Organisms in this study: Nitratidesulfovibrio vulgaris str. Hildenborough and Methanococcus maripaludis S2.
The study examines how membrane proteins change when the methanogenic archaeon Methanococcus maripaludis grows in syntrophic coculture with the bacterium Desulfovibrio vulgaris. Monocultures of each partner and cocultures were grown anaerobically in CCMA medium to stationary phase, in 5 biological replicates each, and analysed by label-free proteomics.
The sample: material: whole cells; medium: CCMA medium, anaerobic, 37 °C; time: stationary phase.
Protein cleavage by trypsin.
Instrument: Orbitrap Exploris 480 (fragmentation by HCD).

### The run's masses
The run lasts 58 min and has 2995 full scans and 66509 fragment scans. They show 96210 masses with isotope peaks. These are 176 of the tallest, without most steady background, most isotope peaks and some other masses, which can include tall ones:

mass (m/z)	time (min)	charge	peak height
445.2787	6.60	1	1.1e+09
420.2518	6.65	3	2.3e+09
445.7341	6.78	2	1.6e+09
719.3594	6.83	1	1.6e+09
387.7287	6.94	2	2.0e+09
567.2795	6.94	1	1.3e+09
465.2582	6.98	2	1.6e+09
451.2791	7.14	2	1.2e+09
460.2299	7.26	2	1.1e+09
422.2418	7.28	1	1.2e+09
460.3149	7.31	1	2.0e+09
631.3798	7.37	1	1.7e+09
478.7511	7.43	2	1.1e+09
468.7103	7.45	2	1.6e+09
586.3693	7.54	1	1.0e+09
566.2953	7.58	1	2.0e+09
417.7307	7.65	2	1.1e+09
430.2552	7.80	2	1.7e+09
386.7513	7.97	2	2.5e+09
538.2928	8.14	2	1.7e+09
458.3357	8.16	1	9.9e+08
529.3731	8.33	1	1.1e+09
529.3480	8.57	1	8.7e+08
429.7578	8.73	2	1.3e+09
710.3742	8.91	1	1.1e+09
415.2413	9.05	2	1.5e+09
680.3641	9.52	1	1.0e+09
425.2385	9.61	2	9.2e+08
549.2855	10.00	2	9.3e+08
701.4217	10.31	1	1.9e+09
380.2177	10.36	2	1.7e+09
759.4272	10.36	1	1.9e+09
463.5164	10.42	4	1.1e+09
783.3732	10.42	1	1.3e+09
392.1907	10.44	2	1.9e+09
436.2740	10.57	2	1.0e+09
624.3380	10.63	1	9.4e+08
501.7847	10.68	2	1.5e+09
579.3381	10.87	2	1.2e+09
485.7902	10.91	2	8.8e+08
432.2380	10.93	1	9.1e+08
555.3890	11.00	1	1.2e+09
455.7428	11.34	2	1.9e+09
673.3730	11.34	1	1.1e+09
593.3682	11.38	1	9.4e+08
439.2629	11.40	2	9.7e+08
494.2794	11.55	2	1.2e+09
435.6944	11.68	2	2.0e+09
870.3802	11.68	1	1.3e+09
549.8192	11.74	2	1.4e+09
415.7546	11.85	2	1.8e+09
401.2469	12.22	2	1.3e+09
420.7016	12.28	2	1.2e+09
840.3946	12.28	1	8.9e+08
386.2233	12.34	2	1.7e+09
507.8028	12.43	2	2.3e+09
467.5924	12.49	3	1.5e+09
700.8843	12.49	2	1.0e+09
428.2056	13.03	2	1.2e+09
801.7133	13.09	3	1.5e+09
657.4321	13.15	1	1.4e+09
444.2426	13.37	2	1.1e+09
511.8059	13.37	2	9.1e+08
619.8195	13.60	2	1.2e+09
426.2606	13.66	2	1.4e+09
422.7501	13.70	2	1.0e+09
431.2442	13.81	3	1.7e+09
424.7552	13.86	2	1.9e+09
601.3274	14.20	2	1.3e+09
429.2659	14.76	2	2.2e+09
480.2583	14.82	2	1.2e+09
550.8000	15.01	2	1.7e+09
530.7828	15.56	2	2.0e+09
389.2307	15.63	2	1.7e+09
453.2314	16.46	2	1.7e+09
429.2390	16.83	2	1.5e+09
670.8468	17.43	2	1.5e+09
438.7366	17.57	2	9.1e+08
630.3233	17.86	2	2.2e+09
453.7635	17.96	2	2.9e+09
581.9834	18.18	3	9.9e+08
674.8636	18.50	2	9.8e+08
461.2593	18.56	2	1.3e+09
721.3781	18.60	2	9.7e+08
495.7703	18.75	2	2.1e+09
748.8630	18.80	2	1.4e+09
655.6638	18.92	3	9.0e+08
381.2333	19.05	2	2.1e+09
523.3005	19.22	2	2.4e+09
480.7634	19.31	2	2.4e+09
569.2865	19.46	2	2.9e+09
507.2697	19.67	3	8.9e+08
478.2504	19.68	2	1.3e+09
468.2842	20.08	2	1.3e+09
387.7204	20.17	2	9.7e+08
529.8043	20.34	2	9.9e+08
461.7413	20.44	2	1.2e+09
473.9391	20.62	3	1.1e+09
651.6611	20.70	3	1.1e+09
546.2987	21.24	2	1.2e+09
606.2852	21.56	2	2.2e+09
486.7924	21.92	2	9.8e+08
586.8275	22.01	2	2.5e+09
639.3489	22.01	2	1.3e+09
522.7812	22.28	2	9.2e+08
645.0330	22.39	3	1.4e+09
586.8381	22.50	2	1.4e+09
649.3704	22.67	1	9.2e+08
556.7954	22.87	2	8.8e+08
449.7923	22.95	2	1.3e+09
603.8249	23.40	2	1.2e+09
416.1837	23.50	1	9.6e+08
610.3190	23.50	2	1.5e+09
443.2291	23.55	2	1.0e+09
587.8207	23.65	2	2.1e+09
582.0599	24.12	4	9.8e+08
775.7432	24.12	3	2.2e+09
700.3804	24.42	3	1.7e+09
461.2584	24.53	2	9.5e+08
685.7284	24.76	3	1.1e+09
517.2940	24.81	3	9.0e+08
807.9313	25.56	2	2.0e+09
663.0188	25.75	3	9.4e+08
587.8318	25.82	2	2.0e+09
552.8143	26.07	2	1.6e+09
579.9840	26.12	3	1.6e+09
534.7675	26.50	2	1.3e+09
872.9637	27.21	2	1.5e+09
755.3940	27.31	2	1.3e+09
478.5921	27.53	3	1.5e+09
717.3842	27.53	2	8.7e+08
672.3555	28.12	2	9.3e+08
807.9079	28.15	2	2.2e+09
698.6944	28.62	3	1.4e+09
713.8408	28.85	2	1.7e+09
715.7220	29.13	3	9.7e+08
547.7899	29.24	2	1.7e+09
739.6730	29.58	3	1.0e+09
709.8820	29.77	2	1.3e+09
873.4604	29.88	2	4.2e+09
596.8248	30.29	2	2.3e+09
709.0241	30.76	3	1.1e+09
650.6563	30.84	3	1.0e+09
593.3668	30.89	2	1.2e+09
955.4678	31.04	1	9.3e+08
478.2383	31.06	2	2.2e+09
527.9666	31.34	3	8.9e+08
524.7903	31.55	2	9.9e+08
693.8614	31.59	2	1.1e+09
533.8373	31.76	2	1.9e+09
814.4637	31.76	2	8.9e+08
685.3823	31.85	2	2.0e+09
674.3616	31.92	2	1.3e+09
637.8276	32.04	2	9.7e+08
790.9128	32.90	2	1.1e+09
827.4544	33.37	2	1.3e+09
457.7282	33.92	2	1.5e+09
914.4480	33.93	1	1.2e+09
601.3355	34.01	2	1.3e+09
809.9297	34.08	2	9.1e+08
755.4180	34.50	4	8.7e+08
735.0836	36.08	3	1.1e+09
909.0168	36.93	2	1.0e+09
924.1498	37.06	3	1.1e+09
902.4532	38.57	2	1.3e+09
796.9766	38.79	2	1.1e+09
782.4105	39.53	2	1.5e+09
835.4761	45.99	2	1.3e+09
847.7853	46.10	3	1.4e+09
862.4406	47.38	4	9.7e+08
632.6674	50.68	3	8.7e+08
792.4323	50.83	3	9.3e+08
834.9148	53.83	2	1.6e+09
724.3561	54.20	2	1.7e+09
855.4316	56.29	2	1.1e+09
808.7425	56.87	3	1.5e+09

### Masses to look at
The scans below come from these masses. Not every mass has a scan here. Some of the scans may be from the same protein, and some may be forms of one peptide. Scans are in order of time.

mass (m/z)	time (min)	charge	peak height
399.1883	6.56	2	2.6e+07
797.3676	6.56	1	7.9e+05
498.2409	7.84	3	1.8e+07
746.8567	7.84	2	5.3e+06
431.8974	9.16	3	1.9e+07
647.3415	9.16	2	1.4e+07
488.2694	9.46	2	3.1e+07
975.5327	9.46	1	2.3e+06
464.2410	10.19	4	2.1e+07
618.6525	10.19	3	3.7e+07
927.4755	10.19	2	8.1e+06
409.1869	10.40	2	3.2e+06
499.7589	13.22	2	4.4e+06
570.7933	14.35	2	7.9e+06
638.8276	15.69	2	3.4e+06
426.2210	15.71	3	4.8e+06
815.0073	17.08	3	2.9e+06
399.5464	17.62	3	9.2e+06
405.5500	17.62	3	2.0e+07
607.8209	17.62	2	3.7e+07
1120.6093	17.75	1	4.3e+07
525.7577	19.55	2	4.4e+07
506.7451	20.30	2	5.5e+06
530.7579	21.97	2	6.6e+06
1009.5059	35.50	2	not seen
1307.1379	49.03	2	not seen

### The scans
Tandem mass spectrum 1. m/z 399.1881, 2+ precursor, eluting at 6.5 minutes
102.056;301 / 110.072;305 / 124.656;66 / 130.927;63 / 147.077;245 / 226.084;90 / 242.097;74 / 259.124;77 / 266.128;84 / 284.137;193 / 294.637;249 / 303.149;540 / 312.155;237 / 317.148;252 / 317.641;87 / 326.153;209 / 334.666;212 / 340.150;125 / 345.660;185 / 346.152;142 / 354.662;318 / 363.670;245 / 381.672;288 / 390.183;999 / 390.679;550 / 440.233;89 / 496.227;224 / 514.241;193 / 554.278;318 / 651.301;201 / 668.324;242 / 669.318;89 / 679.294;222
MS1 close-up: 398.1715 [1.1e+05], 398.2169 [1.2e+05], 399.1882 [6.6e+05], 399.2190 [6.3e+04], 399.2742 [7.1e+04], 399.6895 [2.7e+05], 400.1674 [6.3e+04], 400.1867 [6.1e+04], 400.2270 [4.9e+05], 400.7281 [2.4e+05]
Match: ENNRHGA
Est. probability: 99%
Other possibilities: none
Protein: NADPH-dependent 7-cyano-7-deazaguanine reductase (queF, Q72DG6, Nitratidesulfovibrio vulgaris)
Fragment ions: 390.183 is prec-18^2+, 390.679 is prec-17^2+, 554.278 is y5, 354.662 is b6^2+, 110.072 is Imm-H, 102.056 is a1, 317.148 is b5-18^2+, 147.077 is y2, 668.324 is y6, 496.227 is b4-18, 334.666 is y6^2+, 326.153 is b5^2+, 651.301 is b5, 284.137 is y3, 514.241 is b4, 345.660 is b6-18^2+, 346.152 is b6-17^2+, 226.084 is b2-18, 440.233 is y4, 317.641 is b5-17^2+, 266.128 is y3-18

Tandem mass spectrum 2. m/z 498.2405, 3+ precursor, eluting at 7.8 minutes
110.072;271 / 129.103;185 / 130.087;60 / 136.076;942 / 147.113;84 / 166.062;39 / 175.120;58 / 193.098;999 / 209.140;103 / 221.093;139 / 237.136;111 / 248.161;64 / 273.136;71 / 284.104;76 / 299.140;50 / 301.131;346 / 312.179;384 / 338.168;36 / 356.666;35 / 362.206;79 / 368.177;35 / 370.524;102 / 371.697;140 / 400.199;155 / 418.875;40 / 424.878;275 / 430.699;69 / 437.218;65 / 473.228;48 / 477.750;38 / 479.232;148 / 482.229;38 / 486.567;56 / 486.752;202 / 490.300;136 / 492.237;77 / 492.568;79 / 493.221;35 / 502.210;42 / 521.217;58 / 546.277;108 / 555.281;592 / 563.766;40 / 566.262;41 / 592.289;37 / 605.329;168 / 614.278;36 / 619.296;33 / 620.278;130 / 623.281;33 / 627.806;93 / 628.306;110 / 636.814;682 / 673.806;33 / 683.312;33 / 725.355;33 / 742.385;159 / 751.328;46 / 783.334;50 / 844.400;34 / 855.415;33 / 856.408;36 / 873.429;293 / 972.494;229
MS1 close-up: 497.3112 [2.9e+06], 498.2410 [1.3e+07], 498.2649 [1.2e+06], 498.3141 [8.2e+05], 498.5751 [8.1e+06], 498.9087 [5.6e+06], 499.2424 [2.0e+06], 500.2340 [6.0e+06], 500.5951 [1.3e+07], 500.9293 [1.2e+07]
Match: GYYHVMHDKNTK
Est. probability: 99%
Other possibilities: none
Protein: Cytochrome c3 (DVU_3171, P00131, Nitratidesulfovibrio vulgaris)
Fragment ions: 193.098 is a2, 136.076 is Imm-Y, 636.814 is y10^2+, 555.281 is y9^2+, 301.131 is int YH, 873.429 is y7, 424.878 is y10^3+, 110.072 is Imm-H, 972.494 is y8, 486.752 is y8^2+, 129.103 is y1-18, 605.329 is y5, 742.385 is y6, 400.199 is int YHV, 479.232 is y11^3+, 371.697 is y6^2+, 221.093 is b2, 490.300 is y4, 620.278 is b5, 237.136 is int HV, 628.306 is y10-17^2+, 546.277 is y9-18^2+, 209.140 is int HV-28, 370.524 is y9^3+, 627.806 is y10-18^2+, 147.113 is y1, 362.206 is y3, 492.568 is prec-17^3+, 492.237 is prec-18^3+, 273.136 is int YH-28, 437.218 is y7^2+, 248.161 is y2, 130.087 is y1-17, 521.217 is b4, 751.328 is b6, 502.210 is b8^2+, 566.262 is b9^2+, 477.750 is y8-18^2+, 592.289 is a5, 614.278 is b10-18^2+, 856.408 is y7-17, 493.221 is a4, 368.177 is int HVM, 623.281 is b10^2+, 673.806 is b11^2+, 725.355 is y6-17, 855.415 is y7-18

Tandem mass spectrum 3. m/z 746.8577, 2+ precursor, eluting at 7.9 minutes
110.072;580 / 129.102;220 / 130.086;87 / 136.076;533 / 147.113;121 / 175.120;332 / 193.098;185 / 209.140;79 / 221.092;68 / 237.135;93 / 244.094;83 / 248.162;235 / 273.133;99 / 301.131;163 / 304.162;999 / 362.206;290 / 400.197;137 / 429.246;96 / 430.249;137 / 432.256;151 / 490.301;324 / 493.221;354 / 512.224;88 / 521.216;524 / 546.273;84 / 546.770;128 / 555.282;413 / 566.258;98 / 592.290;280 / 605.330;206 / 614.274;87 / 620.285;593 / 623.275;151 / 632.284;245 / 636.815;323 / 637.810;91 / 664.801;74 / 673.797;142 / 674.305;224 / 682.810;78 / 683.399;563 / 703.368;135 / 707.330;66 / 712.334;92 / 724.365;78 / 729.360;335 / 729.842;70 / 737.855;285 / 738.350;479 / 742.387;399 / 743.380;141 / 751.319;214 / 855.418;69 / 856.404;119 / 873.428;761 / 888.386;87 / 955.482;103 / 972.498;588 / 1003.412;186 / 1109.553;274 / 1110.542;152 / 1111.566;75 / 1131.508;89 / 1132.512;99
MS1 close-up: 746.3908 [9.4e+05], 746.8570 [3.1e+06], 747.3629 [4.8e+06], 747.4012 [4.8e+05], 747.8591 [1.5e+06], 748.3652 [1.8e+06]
The same neutral mass as scan 2, in a different charge state and at about the same time. The peaks in common include scan 2's y3, y4, y5, y6, y7, y8, y9^2+ and y10^2+.
Match: GYYHVMHDKNTK
Est. probability: 99%
Other possibilities: none
Protein: Cytochrome c3 (DVU_3171, P00131, Nitratidesulfovibrio vulgaris)
Fragment ions: 873.428 is y7, 620.285 is b5, 972.498 is y8, 110.072 is Imm-H, 136.076 is Imm-Y, 521.216 is b4, 738.350 is prec-17^2+, 555.282 is y9^2+, 742.387 is y6, 493.221 is a4, 490.301 is y4, 636.815 is y10^2+, 362.206 is y3, 737.855 is prec-18^2+, 592.290 is a5, 1109.553 is y9, 248.162 is y2, 674.305 is b11^2+ M+1, 129.102 is y1-18, 751.319 is b6, 605.330 is y5, 1003.412 is b8, 193.098 is a2, 301.131 is int YH, 623.275 is b10^2+, 673.797 is b11^2+, 400.197 is int YHV, 546.770 is y9-17^2+, 147.113 is y1, 856.404 is y7-17, 273.133 is int YH-28, 1132.512 is b9 M+1, 566.258 is b9^2+, 237.135 is int HV, 1131.508 is b9, 130.086 is y1-17, 888.386 is b7, 614.274 is b10-18^2+, 546.273 is y9-18^2+, 209.140 is int HV-28, 664.801 is b11-18^2+, 855.418 is y7-18, 221.092 is b2

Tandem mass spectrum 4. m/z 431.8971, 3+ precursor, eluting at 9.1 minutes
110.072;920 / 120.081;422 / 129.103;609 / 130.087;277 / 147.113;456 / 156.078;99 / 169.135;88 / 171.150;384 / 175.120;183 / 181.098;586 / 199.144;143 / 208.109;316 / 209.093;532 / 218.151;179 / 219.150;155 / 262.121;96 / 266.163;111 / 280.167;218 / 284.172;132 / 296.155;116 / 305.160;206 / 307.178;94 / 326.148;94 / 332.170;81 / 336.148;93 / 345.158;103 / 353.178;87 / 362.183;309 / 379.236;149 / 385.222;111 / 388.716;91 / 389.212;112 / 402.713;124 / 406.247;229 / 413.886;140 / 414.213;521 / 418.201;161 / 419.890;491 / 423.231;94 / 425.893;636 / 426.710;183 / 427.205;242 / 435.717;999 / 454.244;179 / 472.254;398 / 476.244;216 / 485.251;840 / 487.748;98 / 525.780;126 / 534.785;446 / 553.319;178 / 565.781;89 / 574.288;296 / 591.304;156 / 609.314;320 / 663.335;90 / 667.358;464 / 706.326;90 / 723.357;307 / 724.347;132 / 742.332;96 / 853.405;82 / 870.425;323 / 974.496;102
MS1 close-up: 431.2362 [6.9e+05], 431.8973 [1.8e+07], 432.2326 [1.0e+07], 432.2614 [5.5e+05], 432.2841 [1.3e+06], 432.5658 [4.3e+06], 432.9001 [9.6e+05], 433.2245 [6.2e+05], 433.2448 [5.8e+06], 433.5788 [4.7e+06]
Match: QPVVFNHSTHK
Est. probability: 99%
Other possibilities: none
Protein: Cytochrome c3 (DVU_3171, P00131, Nitratidesulfovibrio vulgaris)
Fragment ions: 435.717 is y7^2+, 110.072 is Imm-H, 485.251 is y8^2+, 425.893 is prec-18^3+, 129.103 is y1-18, 209.093 is b2-17, 667.358 is b6-18, 147.113 is y1, 534.785 is y9^2+, 120.081 is Imm-F, 472.254 is y4, 171.150 is int VV-28, 870.425 is y7, 609.314 is y5, 208.109 is b2-18, 362.183 is y6^2+, 723.357 is y6, 574.288 is b10^2+, 130.087 is y1-17, 427.205 is y7-17^2+, 406.247 is b4-18, 476.244 is y8-18^2+, 305.160 is y5^2+, 426.710 is y7-18^2+, 454.244 is y4-18, 553.319 is b5-18, 591.304 is y5-18, 199.144 is int VV, 284.172 is y2, 525.780 is y9-18^2+, 402.713 is b7-18^2+, 296.155 is y5-18^2+, 389.212 is y10^3+, 385.222 is y3, 266.163 is y2-18, 262.121 is int FN, 326.148 is int HST, 307.178 is b3-18, 706.326 is y6-17, 565.781 is b10-17^2+, 353.178 is y6-18^2+, 853.405 is y7-17

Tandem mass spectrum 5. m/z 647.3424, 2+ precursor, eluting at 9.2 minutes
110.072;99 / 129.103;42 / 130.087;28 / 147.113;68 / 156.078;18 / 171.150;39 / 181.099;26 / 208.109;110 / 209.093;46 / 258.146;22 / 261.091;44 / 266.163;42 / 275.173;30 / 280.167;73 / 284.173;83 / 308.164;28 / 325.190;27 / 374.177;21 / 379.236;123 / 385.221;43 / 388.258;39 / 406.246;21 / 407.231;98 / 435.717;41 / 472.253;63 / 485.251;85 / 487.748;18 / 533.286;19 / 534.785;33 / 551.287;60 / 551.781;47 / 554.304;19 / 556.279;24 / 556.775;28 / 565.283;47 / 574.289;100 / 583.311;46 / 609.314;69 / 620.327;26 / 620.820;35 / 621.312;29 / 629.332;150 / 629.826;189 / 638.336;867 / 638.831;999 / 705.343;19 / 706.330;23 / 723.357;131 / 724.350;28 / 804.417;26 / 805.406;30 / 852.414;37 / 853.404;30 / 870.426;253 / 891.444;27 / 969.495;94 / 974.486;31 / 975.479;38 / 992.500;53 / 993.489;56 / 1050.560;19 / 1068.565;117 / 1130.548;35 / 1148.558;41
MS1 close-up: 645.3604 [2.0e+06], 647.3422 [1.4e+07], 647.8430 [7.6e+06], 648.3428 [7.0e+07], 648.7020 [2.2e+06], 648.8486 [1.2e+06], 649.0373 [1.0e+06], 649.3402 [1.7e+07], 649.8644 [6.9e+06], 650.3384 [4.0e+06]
Same neutral mass as scan 4, in a different charge state and at about the same time. Shared peaks include scan 4's y3, y4, y5, y6, y7, y7^2+, y8^2+ and y9^2+.
Match: QPVVFNHSTHK
Est. probability: 99%
Other possibilities: none
Protein: Cytochrome c3 (DVU_3171, P00131, Nitratidesulfovibrio vulgaris)
Fragment ions: 638.831 is prec-17^2+, 638.336 is prec-18^2+, 870.426 is y7, 723.357 is y6, 1068.565 is y9, 208.109 is b2-18, 574.289 is b10^2+, 110.072 is Imm-H, 407.231 is b4-17, 969.495 is y8, 485.251 is y8^2+, 284.173 is y2, 609.314 is y5, 147.113 is y1, 472.253 is y4, 993.489 is b9-17, 992.500 is b9-18, 565.283 is b10-18^2+, 209.093 is b2-17, 583.311 is y10^2+, 385.221 is y3, 129.103 is y1-18, 266.163 is y2-18, 435.717 is y7^2+, 852.414 is y7-18, 1130.548 is b10-17, 534.785 is y9^2+, 805.406 is b7-17, 853.404 is y7-17, 130.087 is y1-17, 308.164 is b3-17, 891.444 is b8-18, 325.190 is b3, 804.417 is b7-18, 706.330 is y6-17, 406.246 is b4-18, 705.343 is y6-18, 554.304 is b5-17, 1050.560 is y9-18

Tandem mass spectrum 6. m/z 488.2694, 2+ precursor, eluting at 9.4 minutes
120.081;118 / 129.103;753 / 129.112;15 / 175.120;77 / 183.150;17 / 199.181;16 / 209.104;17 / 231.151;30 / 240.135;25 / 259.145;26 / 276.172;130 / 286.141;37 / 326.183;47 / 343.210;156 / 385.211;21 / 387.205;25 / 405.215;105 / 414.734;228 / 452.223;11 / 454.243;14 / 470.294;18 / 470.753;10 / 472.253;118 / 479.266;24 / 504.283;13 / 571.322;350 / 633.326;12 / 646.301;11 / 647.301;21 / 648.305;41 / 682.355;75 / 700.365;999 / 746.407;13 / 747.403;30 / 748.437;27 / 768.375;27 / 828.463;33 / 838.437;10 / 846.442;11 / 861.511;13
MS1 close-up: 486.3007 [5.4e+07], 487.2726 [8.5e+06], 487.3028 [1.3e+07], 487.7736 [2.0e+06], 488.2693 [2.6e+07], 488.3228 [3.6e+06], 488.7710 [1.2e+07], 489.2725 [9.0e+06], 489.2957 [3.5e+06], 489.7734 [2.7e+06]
Match: FKEVEPAR
Est. probability: 99%
Other possibilities: none
Protein: NADPH-dependent 7-cyano-7-deazaguanine reductase (queF, Q72DG6, Nitratidesulfovibrio vulgaris)
Fragment ions: 700.365 is y6, 571.322 is y5, 414.734 is y7^2+, 343.210 is y3, 276.172 is b2, 120.081 is Imm-F, 472.253 is y4, 405.215 is b3, 175.120 is y1, 682.355 is y6-18, 326.183 is y3-17, 828.463 is y7, 259.145 is b2-17, 387.205 is b3-18, 479.266 is prec-18^2+, 454.243 is y4-18, 504.283 is b4, 633.326 is b5

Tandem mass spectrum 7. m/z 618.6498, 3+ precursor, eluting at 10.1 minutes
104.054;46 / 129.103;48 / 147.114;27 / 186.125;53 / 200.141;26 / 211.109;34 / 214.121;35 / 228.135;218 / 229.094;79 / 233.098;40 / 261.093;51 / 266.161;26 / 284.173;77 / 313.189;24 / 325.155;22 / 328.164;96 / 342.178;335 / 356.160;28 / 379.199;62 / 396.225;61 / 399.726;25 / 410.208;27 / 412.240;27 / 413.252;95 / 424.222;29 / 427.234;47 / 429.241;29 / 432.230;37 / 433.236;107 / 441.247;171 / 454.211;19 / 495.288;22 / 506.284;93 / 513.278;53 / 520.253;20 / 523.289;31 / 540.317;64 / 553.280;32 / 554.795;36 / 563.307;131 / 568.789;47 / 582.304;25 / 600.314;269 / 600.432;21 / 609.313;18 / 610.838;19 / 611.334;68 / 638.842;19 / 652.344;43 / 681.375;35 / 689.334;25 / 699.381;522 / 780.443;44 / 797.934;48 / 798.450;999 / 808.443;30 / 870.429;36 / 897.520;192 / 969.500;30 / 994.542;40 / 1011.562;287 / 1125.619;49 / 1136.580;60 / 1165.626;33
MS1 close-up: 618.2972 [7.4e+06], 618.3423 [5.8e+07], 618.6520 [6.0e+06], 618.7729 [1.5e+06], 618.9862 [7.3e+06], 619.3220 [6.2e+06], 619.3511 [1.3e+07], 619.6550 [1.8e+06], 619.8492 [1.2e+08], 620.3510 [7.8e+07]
Relative to scan 5, this peptide measures about 560.26 Da heavier. The peaks in common include that scan's y1, y2, y5, y7 and y8.
Match: MEATKQPVVFNHSTHK
Est. probability: 90%
Other possibilities: none
Protein: Cytochrome c3 (DVU_3171, P00131, Nitratidesulfovibrio vulgaris)
Fragment ions: 284.173 is y2, 261.093 is b2, 129.103 is y1-18, 104.054 is Imm-M, 233.098 is a2, 870.429 is y7, 1165.626 is y10, 969.500 is y8, 147.114 is y1, 266.161 is y2-18, 689.334 is b6, 609.313 is y5

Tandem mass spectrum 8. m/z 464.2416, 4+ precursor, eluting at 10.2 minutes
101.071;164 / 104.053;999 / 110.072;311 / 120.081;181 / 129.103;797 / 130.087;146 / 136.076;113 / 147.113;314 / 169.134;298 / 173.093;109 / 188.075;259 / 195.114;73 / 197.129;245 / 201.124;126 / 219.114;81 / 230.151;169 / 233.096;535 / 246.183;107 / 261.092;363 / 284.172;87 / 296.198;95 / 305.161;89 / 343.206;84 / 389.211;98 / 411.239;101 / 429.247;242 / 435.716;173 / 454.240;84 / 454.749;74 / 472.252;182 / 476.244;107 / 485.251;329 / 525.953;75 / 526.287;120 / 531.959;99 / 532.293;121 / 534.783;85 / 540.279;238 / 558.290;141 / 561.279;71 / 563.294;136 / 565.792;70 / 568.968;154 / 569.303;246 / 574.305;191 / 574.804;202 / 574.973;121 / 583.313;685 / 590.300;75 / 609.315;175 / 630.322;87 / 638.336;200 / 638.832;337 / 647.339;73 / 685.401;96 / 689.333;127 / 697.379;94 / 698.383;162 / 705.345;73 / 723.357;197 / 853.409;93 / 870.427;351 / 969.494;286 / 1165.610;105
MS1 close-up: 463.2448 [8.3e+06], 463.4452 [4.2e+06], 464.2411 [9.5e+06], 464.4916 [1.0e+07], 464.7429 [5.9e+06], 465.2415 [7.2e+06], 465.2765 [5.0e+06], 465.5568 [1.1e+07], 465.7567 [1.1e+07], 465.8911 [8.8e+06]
Same neutral mass as scan 7, in a different charge state and at about the same time. Shared peaks include that scan's b2, b6, y1, y2, y5, y7, y8 and y10.
Match: MEATKQPVVFNHSTHK
Est. probability: 99%
Other possibilities: none
Protein: Cytochrome c3 (DVU_3171, P00131, Nitratidesulfovibrio vulgaris)
Fragment ions: 104.053 is Imm-M, 129.103 is y1-18, 583.313 is y10^2+, 233.096 is a2, 261.092 is b2, 870.427 is y7, 638.832 is y11-17^2+, 485.251 is y8^2+, 147.113 is y1, 110.072 is Imm-H, 169.134 is int PV-28, 969.494 is y8, 197.129 is int PV, 429.247 is int ATKQ, 574.804 is y10-17^2+, 638.336 is y11-18^2+, 723.357 is y6, 574.305 is y10-18^2+, 472.252 is y4, 120.081 is Imm-F, 609.315 is y5, 435.716 is y7^2+, 230.151 is int TK, 101.071 is Imm-Q, 130.087 is y1-17, 689.333 is b6, 574.973 is y15^3+, 532.293 is y14^3+ M+1, 173.093 is int AT, 476.244 is y8-18^2+, 1165.610 is y10, 531.959 is y14^3+, 389.211 is y10^3+, 296.198 is int PVV, 853.409 is y7-17, 305.161 is y5^2+, 284.172 is y2, 534.783 is y9^2+, 454.240 is y4-18, 705.345 is y6-18, 647.339 is y11^2+, 561.279 is b5

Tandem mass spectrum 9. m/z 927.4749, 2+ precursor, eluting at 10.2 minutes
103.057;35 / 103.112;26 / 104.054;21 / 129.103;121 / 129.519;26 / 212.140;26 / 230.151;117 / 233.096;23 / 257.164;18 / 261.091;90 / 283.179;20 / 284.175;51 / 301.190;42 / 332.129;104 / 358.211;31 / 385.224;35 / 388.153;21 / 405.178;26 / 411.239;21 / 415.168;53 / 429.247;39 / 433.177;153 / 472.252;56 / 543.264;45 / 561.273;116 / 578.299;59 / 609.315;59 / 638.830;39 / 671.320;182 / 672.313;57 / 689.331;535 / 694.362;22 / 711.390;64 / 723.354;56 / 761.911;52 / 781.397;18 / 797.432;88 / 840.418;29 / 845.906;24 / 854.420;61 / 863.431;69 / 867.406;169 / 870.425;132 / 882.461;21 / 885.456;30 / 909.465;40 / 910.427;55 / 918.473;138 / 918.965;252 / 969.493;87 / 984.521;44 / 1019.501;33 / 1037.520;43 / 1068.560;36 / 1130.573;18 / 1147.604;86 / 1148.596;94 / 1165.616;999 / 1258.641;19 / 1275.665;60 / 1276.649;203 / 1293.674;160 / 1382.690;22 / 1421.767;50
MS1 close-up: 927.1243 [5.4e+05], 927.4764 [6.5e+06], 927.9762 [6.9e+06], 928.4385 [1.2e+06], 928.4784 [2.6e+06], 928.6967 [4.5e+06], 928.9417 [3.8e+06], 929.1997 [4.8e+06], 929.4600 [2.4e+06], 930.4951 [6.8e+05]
The same neutral mass as scan 8, in a different charge state and at about the same time. Shared peaks include scan 8's b6, y2, y4, y5, y6, y7, y8 and y10.
Match: MEATKQPVVFNHSTHK
Est. probability: 99%
Other possibilities: none
Protein: Cytochrome c3 (DVU_3171, P00131, Nitratidesulfovibrio vulgaris)
Fragment ions: 1165.616 is y10, 689.331 is b6, 918.965 is prec-17^2+, 1276.649 is y11-17, 671.320 is b6-18, 1293.674 is y11, 433.177 is b4, 918.473 is prec-18^2+, 870.425 is y7, 129.103 is y1-18, 230.151 is int TK, 561.273 is b5, 332.129 is b3, 1148.596 is y10-17, 261.091 is b2, 797.432 is y14^2+, 969.493 is y8, 1147.604 is y10-18, 711.390 is y12^2+, 854.420 is b15^2+, 1275.665 is y11-18, 609.315 is y5, 472.252 is y4, 723.354 is y6, 415.168 is b4-18, 761.911 is y13^2+, 284.175 is y2, 1421.767 is y12, 543.264 is b5-18, 984.521 is b9, 301.190 is int ATK, 429.247 is int ATKQ, 638.830 is y11-17^2+, 1068.560 is y9, 385.224 is y3, 358.211 is int TKQ, 885.456 is b8, 212.140 is int TK-18, 845.906 is b15-17^2+, 233.096 is a2, 1382.690 is b12, 104.054 is Imm-M, 283.179 is int ATK-18, 257.164 is int KQ

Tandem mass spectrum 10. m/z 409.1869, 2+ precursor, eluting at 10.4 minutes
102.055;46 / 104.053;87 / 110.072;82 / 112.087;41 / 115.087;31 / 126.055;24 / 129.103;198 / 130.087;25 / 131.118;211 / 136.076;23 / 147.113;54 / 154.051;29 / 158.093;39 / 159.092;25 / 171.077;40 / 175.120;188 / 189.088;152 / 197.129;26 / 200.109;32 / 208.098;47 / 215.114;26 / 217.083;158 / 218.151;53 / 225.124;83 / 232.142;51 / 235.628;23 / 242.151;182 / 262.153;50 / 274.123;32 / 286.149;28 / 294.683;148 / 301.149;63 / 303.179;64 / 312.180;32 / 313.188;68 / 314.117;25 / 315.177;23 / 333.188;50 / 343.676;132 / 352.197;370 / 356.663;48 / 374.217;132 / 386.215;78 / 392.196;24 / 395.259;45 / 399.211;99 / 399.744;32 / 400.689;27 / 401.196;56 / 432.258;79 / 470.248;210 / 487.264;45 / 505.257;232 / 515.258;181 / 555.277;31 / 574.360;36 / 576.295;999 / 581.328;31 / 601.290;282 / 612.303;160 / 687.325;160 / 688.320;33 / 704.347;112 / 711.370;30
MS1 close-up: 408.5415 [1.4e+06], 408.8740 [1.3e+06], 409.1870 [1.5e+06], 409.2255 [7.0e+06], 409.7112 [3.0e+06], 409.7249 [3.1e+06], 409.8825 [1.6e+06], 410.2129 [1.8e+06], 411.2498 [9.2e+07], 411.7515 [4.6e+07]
Match: ESMTHGR
Est. probability: 30%
Other possibilities: EMSTHGR (confidence 25%); none of these (confidence 45%)
Two adjacent residues could be the other way round.
Fragment ions, taking the likeliest candidate: 601.290 is y5, 470.248 is y4, 175.120 is y1, 217.083 is b2, 189.088 is a2, 104.053 is Imm-M, 110.072 is Imm-H, 301.149 is y5^2+, 232.142 is y2, 102.055 is a1, 112.087 is Imm-R-17, 158.093 is y1-17, 688.320 is y6, 215.114 is y2-17, 235.628 is y4^2+
Probable co-eluting peptide: LQAMAAGR (2+, m/z 409.23): 242.151 is b2, 303.179 is y3, 313.188 is b3, 374.217 is y4, 505.257 is y5, 576.295 is y6

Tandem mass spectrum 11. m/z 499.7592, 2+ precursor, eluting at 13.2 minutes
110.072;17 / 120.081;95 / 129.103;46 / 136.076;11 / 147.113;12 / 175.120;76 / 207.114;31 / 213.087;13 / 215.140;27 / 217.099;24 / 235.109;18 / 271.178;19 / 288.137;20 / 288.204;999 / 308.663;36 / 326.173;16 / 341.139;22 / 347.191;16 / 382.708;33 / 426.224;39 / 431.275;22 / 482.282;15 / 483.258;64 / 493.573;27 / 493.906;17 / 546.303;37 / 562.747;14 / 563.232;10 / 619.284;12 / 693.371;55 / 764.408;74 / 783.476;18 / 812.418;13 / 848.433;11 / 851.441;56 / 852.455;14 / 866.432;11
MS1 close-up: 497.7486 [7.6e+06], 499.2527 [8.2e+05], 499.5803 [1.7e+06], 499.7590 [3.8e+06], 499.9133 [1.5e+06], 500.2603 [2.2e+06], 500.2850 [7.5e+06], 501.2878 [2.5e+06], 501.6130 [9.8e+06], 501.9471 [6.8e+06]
Match: FSAFDQKR
Est. probability: 99%
Other possibilities: none
Protein: Uncharacterized protein (DVU_1708, Q72BC8, Nitratidesulfovibrio vulgaris)
Fragment ions: 120.081 is Imm-F, 175.120 is y1, 764.408 is y6, 851.441 is y7, 693.371 is y5, 426.224 is y7^2+, 546.303 is y4, 382.708 is y6^2+, 207.114 is a2, 217.099 is b2-18, 431.275 is y3, 288.137 is b3-18, 235.109 is b2, 347.191 is y5^2+

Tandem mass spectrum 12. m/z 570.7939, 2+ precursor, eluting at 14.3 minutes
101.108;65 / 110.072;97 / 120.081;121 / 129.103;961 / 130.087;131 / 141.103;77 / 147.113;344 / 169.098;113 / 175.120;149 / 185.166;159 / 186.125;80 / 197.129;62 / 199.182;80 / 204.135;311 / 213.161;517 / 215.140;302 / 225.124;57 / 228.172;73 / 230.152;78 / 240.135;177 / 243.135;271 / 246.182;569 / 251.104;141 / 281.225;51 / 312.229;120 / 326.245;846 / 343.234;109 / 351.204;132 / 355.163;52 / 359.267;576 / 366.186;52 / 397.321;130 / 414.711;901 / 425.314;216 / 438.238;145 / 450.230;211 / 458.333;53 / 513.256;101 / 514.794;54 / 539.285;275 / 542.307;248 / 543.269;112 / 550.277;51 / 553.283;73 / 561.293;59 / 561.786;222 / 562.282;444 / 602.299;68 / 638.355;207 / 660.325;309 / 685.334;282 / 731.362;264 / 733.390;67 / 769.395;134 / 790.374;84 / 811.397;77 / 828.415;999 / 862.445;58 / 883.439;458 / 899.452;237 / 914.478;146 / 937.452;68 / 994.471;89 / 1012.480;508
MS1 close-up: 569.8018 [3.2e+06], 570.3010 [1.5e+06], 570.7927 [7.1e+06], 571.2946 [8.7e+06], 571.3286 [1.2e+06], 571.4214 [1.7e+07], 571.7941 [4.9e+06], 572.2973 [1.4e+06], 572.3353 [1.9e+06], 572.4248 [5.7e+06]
Match: KENMVTSFGK
Est. probability: 99%
Other possibilities: none
Protein: CDP-diacylglycerol--glycerol-3-phosphate 3-phosphatidyltransferase (pgsA, Q72AZ4, Nitratidesulfovibrio vulgaris)
Fragment ions: 129.103 is y1-18, 1012.480 is y9, 883.439 is y8, 562.282 is prec-17^2+, 147.113 is y1, 204.135 is y2, 685.334 is b6-18, 539.285 is y5, 561.786 is prec-18^2+, 638.355 is y6, 240.135 is b2-18, 438.238 is y4, 769.395 is y7, 351.204 is y3, 130.087 is y1-17, 120.081 is Imm-F, 994.471 is b9, 790.374 is b7, 186.125 is y2-18, 230.152 is a2, 937.452 is b8, 602.299 is b5, 101.108 is a1, 355.163 is b3-17

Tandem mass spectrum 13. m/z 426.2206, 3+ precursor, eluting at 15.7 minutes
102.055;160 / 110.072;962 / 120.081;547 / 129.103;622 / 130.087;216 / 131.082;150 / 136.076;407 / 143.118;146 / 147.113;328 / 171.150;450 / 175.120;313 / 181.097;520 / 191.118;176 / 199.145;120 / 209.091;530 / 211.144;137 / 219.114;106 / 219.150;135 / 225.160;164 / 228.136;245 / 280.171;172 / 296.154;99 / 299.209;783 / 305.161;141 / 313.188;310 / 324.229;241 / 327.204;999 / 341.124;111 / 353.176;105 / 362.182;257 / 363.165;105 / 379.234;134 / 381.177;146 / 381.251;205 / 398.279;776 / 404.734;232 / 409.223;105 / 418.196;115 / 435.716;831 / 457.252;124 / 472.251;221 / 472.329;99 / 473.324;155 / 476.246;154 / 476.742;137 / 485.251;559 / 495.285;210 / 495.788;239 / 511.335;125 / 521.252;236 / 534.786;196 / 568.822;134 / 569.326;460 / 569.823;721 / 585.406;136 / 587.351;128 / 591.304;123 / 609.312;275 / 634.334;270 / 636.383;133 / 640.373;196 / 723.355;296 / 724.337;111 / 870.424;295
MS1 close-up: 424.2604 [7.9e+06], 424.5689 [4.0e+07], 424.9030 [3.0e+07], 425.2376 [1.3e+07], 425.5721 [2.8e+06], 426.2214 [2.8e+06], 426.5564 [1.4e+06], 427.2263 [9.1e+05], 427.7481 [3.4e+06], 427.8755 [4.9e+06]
Against scan 4, the neutral mass is about 17.03 Da lighter. Shared peaks include scan 4's y5, y5^2+, y6, y6^2+, y7, y7^2+, y8^2+ and y9^2+.
Match: [Gln->pyro-Glu]-QPVVFNHSTHK
Est. probability: 99%
Other possibilities: none
Protein: Cytochrome c3 (DVU_3171, P00131, Nitratidesulfovibrio vulgaris)
Fragment ions: 110.072 is Imm-H, 435.716 is y7^2+, 129.103 is y1-18, 485.251 is y8^2+, 120.081 is Imm-F, 209.091 is b2, 181.097 is a2, 147.113 is y1, 723.355 is y6, 870.424 is y7, 609.312 is y5, 362.182 is y6^2+, 472.251 is y4, 130.087 is y1-17, 534.786 is y9^2+, 280.171 is a3, 476.246 is y8-18^2+, 305.161 is y5^2+, 476.742 is y8-17^2+, 591.304 is y5-18, 353.176 is y6-18^2+, 296.154 is y5-18^2+

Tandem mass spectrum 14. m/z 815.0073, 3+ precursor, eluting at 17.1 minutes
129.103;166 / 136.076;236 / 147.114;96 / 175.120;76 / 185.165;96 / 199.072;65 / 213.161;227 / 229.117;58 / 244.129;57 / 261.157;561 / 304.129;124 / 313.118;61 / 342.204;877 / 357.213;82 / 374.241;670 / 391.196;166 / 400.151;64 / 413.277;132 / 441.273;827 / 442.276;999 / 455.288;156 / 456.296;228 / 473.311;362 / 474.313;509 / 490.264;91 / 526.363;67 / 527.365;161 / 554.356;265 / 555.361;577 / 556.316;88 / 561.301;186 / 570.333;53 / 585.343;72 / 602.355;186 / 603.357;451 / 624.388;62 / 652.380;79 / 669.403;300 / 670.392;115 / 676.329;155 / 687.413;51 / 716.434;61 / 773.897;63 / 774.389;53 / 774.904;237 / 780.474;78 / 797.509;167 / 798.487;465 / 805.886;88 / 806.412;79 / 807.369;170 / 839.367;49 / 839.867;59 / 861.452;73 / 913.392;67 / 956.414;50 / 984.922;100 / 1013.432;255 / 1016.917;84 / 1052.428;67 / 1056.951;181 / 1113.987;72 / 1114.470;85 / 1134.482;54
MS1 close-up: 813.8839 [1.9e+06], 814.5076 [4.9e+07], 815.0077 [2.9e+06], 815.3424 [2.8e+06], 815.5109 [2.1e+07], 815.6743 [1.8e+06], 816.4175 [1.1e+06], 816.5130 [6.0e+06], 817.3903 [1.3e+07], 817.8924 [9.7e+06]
Match: no reliable match

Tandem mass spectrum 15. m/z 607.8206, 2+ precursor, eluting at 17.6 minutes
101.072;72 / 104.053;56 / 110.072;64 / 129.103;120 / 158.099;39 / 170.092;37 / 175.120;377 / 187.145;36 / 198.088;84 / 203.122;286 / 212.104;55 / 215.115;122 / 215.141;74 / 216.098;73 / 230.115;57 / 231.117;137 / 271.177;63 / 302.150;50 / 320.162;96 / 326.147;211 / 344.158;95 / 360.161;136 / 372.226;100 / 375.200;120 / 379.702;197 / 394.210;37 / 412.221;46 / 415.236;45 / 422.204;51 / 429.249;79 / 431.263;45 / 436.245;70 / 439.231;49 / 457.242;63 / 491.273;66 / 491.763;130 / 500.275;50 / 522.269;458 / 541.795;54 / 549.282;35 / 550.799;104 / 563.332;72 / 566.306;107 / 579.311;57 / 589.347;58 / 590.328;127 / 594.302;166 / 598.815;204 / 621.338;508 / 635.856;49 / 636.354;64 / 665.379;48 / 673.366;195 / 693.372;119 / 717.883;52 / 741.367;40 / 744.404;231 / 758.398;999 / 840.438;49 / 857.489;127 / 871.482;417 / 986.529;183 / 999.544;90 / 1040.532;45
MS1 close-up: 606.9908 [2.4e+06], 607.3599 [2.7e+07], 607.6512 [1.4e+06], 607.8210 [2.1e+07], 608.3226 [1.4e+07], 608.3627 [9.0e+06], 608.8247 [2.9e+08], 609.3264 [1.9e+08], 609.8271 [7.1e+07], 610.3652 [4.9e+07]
Match: GGTQLHVFAER
Est. probability: 99%
Other possibilities: none
Protein: NADPH-dependent 7-cyano-7-deazaguanine reductase (queF, Q72DG6, Nitratidesulfovibrio vulgaris)
Fragment ions: 758.398 is y6, 621.338 is y5, 522.269 is y4, 871.482 is y7, 175.120 is y1, 326.147 is b4-18, 598.815 is prec-18^2+, 379.702 is y6^2+, 594.302 is b6, 491.763 is y8-17^2+, 375.200 is y3, 693.372 is b7, 566.306 is a6, 550.799 is y9^2+, 344.158 is b4, 999.544 is y8, 198.088 is b3-18, 429.249 is a5, 216.098 is b3, 101.072 is Imm-Q, 436.245 is y7^2+, 491.273 is y8-18^2+, 110.072 is Imm-H, 457.242 is b5, 579.311 is y10^2+, 230.115 is int TQ, 212.104 is int TQ-18, 541.795 is y9-18^2+, 500.275 is y8^2+, 439.231 is b5-18, 840.438 is b8, 665.379 is a7, 741.367 is y6-17

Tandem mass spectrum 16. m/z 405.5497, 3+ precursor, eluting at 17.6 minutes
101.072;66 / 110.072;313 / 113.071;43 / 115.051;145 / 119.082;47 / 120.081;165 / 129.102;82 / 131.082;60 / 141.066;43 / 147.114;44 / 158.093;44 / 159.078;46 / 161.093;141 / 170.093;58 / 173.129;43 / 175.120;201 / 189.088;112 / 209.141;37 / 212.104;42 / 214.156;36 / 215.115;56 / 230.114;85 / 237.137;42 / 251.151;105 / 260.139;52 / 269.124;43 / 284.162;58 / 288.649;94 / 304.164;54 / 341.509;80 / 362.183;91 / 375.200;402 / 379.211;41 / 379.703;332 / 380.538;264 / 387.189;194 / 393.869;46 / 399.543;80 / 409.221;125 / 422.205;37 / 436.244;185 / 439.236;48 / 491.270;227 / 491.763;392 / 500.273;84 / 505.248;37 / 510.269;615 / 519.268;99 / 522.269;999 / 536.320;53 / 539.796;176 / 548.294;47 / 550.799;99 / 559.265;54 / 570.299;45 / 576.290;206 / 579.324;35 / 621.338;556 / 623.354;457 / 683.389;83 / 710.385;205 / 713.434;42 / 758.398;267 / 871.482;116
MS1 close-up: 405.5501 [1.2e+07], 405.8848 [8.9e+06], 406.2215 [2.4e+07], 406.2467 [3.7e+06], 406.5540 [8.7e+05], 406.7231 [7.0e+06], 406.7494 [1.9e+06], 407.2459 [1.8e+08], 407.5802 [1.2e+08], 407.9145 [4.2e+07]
Same neutral mass as scan 15, at another charge and at about the same time. Shared peaks include scan 15's y4, y5, y6, y6^2+, y7, y7^2+, y8^2+ and y9^2+.
Match: GGTQLHVFAER
Est. probability: 99%
Other possibilities: none
Protein: NADPH-dependent 7-cyano-7-deazaguanine reductase (queF, Q72DG6, Nitratidesulfovibrio vulgaris)
Fragment ions: 522.269 is y4, 621.338 is y5, 375.200 is y3, 491.763 is y8-17^2+, 379.703 is y6^2+, 110.072 is Imm-H, 758.398 is y6, 491.270 is y8-18^2+, 576.290 is b6-18, 175.120 is y1, 436.244 is y7^2+, 120.081 is Imm-F, 115.051 is b2, 871.482 is y7, 251.151 is int LH, 550.799 is y9^2+, 288.649 is b6-18^2+, 230.114 is int TQ, 500.273 is y8^2+, 399.543 is prec-18^3+, 101.072 is Imm-Q, 131.082 is int GT-28, 304.164 is y2, 439.236 is b5-18, 159.078 is int GT, 570.299 is y10-18^2+, 158.093 is y1-17, 141.066 is int GT-18, 212.104 is int TQ-18, 237.137 is int HV, 379.211 is int QLH, 505.248 is y4-17, 209.141 is int HV-28
Probable co-eluting peptide: TSITSFR (2+, m/z 406.22): 189.088 is b2, 409.221 is y3, 510.269 is y4, 623.354 is y5, 710.385 is y6

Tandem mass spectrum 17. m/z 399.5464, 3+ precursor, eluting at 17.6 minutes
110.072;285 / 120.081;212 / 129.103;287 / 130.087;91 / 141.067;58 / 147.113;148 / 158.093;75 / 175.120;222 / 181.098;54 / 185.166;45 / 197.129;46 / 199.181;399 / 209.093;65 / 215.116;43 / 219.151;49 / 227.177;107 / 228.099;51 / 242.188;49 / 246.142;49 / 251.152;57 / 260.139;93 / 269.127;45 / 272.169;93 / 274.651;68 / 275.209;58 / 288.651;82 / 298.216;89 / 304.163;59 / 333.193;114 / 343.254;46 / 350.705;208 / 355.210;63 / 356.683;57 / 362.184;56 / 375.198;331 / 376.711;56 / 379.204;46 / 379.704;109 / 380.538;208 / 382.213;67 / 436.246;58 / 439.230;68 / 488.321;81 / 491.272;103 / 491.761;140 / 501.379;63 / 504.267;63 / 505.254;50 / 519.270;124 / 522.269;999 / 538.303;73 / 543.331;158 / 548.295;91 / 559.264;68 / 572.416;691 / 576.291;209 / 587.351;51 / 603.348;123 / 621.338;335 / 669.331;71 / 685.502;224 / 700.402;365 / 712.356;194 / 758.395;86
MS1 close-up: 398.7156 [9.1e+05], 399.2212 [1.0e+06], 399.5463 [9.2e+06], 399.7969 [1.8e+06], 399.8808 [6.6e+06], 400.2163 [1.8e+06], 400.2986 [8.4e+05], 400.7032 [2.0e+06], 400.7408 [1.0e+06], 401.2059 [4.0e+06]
Against scan 15, the neutral mass is about 18.01 Da lighter. The peaks in common include scan 15's y1, y3, y4, y5, y6, y6^2+ and y7^2+. Shifted by that mass: that scan's b5 to 439.230, b6 to 576.291.
Match: GGT[Dehydrated]QLHVFAER
Est. probability: 80%
Other possibilities: none of these (confidence 20%)
Protein: NADPH-dependent 7-cyano-7-deazaguanine reductase (queF, Q72DG6, Nitratidesulfovibrio vulgaris), if the peptide is right
Fragment ions: 522.269 is y4, 621.338 is y5, 375.198 is y3, 110.072 is Imm-H, 175.120 is y1, 120.081 is Imm-F, 576.291 is b6, 380.538 is y10^3+, 491.761 is y8-17^2+, 379.704 is y6^2+, 491.272 is y8-18^2+, 548.295 is a6, 758.395 is y6, 288.651 is b6^2+, 158.093 is y1-17, 559.264 is b6-17, 439.230 is b5, 382.213 is int GT[Dehydrated]QL, 304.163 is y2, 436.246 is y7^2+, 269.127 is int GT[Dehydrated]Q

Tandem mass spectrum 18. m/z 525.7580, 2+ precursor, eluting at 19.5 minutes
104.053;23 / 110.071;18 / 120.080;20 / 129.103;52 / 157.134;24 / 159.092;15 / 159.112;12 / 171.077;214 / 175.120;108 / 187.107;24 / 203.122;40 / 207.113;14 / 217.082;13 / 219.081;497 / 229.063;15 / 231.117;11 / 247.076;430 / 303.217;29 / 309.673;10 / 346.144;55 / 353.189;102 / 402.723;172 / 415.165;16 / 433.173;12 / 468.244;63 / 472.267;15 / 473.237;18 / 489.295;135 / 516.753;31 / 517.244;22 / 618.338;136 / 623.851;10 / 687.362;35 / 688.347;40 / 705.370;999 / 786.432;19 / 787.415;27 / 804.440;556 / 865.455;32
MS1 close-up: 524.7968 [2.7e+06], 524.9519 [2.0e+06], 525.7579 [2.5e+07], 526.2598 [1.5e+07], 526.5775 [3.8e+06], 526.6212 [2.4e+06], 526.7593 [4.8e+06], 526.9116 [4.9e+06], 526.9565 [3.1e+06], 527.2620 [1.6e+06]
Match: DMVSEWKR
Est. probability: 99%
Other possibilities: none
Protein: NADPH-dependent 7-cyano-7-deazaguanine reductase (queF, Q72DG6, Nitratidesulfovibrio vulgaris)
Fragment ions: 705.370 is y5, 804.440 is y6, 219.081 is a2, 247.076 is b2, 402.723 is y6^2+, 618.338 is y4, 489.295 is y3, 175.120 is y1, 353.189 is y5^2+, 468.244 is y7^2+, 346.144 is b3, 203.122 is int MV-28, 688.347 is y5-17, 687.362 is y5-18, 516.753 is prec-18^2+, 303.217 is y2, 787.415 is y6-17, 187.107 is int VS, 104.053 is Imm-M, 517.244 is prec-17^2+, 786.432 is y6-18, 415.165 is b4-18, 159.092 is Imm-W, 472.267 is y3-17, 229.063 is b2-18, 217.082 is int SE, 159.112 is int VS-28, 433.173 is b4, 231.117 is int MV, 309.673 is y4^2+

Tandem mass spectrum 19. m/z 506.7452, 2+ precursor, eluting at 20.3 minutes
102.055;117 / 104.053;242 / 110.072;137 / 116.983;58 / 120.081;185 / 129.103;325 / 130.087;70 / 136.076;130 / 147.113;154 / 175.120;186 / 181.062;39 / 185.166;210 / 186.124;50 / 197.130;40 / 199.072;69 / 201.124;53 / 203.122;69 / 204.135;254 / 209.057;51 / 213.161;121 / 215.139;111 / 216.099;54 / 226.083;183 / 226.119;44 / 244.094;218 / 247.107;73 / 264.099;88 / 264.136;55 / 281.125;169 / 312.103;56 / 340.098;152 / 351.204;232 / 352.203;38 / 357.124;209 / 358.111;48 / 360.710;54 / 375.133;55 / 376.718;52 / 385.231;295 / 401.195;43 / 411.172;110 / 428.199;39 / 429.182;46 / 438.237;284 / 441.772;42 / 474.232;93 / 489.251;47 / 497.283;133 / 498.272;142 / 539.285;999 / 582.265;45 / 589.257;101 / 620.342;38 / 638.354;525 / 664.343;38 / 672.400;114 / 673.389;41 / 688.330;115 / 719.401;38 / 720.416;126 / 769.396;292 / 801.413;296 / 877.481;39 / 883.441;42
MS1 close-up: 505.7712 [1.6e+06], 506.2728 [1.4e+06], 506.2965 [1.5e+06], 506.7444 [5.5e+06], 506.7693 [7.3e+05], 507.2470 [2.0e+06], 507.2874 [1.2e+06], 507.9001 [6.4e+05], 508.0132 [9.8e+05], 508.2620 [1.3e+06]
Relative to scan 12, this peptide measures about 128.10 Da lighter. Recurring here: scan 12's y1, y2, y3, y4, y5, y6, y7 and y8.
Match: ENMVTSFGK
Est. probability: 99%
Other possibilities: none
Protein: CDP-diacylglycerol--glycerol-3-phosphate 3-phosphatidyltransferase (pgsA, Q72AZ4, Nitratidesulfovibrio vulgaris)
Fragment ions: 539.285 is y5, 638.354 is y6, 129.103 is y1-18, 769.396 is y7, 438.237 is y4, 204.135 is y2, 104.053 is Imm-M, 351.204 is y3, 244.094 is b2, 357.124 is b3-18, 120.081 is Imm-F, 226.083 is b2-18, 147.113 is y1, 102.055 is a1, 130.087 is y1-17, 375.133 is b3, 216.099 is a2, 201.124 is int VT, 186.124 is y2-18, 358.111 is b3-17, 883.441 is y8, 620.342 is y6-18

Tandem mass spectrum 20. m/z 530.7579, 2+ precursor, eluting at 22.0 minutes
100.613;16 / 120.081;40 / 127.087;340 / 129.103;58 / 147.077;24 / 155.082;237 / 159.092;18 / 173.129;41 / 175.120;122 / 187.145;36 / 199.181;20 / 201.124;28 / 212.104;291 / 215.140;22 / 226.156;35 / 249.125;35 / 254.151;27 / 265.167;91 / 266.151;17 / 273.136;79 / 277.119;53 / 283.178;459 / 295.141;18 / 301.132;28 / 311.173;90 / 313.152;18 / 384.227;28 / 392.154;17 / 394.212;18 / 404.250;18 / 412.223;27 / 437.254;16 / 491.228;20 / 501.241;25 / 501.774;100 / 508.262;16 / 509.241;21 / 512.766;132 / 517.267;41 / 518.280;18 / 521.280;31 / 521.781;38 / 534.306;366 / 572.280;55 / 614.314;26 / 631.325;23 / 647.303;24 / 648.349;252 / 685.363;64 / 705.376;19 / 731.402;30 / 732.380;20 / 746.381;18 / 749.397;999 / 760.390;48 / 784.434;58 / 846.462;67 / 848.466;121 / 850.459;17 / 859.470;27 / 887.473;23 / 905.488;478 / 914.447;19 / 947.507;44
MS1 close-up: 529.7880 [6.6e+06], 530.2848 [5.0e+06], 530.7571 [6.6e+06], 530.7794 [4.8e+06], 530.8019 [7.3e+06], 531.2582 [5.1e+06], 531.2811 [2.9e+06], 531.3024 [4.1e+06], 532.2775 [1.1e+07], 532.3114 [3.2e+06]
Match: NWLDKDAAAG
Est. probability: 90%
Other possibilities: none
Protein: CDP-diacylglycerol--glycerol-3-phosphate 3-phosphatidyltransferase (pgsA, Q72AZ4, Nitratidesulfovibrio vulgaris)
Fragment ions: 273.136 is a2, 760.390 is y8, 301.132 is b2, 147.077 is y2, 647.303 is y7, 914.447 is b8, 159.092 is Imm-W

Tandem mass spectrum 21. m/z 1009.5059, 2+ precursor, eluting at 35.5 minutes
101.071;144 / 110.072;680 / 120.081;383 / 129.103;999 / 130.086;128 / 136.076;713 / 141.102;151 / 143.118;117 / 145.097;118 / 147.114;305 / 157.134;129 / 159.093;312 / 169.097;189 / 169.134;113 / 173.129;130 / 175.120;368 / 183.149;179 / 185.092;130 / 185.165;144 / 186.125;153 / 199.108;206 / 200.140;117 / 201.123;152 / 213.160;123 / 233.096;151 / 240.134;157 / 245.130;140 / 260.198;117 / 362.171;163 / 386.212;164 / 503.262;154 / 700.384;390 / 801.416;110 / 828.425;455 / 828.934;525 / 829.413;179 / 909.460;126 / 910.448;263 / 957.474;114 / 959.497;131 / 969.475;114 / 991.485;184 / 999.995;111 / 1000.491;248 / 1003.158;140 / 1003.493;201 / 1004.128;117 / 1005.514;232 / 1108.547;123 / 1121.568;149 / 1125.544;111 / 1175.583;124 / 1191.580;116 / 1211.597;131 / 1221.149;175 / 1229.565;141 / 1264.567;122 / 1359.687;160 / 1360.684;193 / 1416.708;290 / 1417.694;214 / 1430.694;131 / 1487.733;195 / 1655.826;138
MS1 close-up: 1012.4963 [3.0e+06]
Match: TPYPAAGPSTDLLEAFPNR with an M+1 precursor
Est. probability: 70%
Other possibilities: none of these (confidence 30%)
Protein: NADPH-dependent 7-cyano-7-deazaguanine reductase (queF, Q72DG6, Nitratidesulfovibrio vulgaris), if the peptide is right
Fragment ions: 136.076 is Imm-Y, 828.934 is y16^2+ M+1, 828.425 is y16^2+, 120.081 is Imm-F, 175.120 is y1, 1416.708 is y13, 1000.491 is prec-17^2+, 199.108 is b2, 1487.733 is y14, 1360.684 is y12 M+1, 829.413 is y7-17, 386.212 is y3, 362.171 is b3, 1359.687 is y12, 240.134 is int PAA, 1655.826 is y16, 1175.583 is y10, 999.995 is prec-18^2+

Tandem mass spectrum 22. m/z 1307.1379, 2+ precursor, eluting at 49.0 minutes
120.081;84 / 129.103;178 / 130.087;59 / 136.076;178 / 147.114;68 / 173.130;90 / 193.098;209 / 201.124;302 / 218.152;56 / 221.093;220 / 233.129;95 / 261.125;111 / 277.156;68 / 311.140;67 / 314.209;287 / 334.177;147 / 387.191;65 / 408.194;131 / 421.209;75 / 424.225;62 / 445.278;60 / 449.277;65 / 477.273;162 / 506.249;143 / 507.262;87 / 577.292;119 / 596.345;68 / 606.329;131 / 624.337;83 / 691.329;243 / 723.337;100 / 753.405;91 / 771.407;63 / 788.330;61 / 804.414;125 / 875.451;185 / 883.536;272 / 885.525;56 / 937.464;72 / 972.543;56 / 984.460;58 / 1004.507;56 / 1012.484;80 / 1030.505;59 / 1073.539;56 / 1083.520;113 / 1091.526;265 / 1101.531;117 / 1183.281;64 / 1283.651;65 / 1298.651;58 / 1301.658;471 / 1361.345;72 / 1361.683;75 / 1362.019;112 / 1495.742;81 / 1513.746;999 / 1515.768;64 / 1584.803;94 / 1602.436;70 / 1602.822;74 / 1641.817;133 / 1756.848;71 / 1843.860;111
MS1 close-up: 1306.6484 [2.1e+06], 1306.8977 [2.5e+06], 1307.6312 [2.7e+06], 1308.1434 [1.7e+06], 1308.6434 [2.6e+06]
Match: no peptide assigned

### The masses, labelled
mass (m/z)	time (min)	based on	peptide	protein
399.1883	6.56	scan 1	ENNRHGA	queF
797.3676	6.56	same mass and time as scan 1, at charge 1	ENNRHGA	queF
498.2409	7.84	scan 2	GYYHVMHDKNTK	DVU_3171
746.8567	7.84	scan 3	GYYHVMHDKNTK	DVU_3171
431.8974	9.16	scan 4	QPVVFNHSTHK	DVU_3171
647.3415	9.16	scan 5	QPVVFNHSTHK	DVU_3171
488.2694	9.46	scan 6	FKEVEPAR	queF
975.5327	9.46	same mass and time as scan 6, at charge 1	FKEVEPAR	queF
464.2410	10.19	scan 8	MEATKQPVVFNHSTHK	DVU_3171
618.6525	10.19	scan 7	MEATKQPVVFNHSTHK	DVU_3171
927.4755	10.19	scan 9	MEATKQPVVFNHSTHK	DVU_3171
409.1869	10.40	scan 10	ESMTHGR (only a guess)	-
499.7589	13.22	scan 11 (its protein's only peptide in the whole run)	FSAFDQKR	Uncharacterized protein (Q72BC8) (rests on one peptide)
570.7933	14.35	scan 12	KENMVTSFGK	pgsA
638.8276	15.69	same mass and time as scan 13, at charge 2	[Gln->pyro-Glu]-QPVVFNHSTHK	DVU_3171
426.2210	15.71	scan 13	[Gln->pyro-Glu]-QPVVFNHSTHK	DVU_3171
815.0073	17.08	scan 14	not assigned	-
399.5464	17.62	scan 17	GGT[Dehydrated]QLHVFAER (uncertain)	queF, if the peptide is right
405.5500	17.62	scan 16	GGTQLHVFAER	queF
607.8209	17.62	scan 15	GGTQLHVFAER	queF
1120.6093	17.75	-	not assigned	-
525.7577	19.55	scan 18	DMVSEWKR	queF
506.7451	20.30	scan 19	ENMVTSFGK	pgsA
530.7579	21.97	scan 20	NWLDKDAAAG	pgsA
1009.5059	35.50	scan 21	TPYPAAGPSTDLLEAFPNR with an M+1 precursor (uncertain)	queF, if the peptide is right
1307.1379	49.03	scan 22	not assigned	-

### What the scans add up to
- Scans 1, 6, 15, 16 and 18: 4 peptides of NADPH-dependent 7-cyano-7-deazaguanine reductase (queF, Q72DG6, Nitratidesulfovibrio vulgaris). These scans cover residues 127-145 and 151-165 of its 165 residues. Scans 17 and 21 may belong here too.
- Scans 2, 3, 4, 5, 7, 8, 9 and 13: 3 peptides of Cytochrome c3 (DVU_3171, P00131, Nitratidesulfovibrio vulgaris). These scans cover residues 33-48 and 86-97 of its 129 residues.
- Scans 12, 19 and 20: 3 peptides of CDP-diacylglycerol--glycerol-3-phosphate 3-phosphatidyltransferase (pgsA, Q72AZ4, Nitratidesulfovibrio vulgaris). These scans cover residues 54-63 and 176-185 of its 185 residues.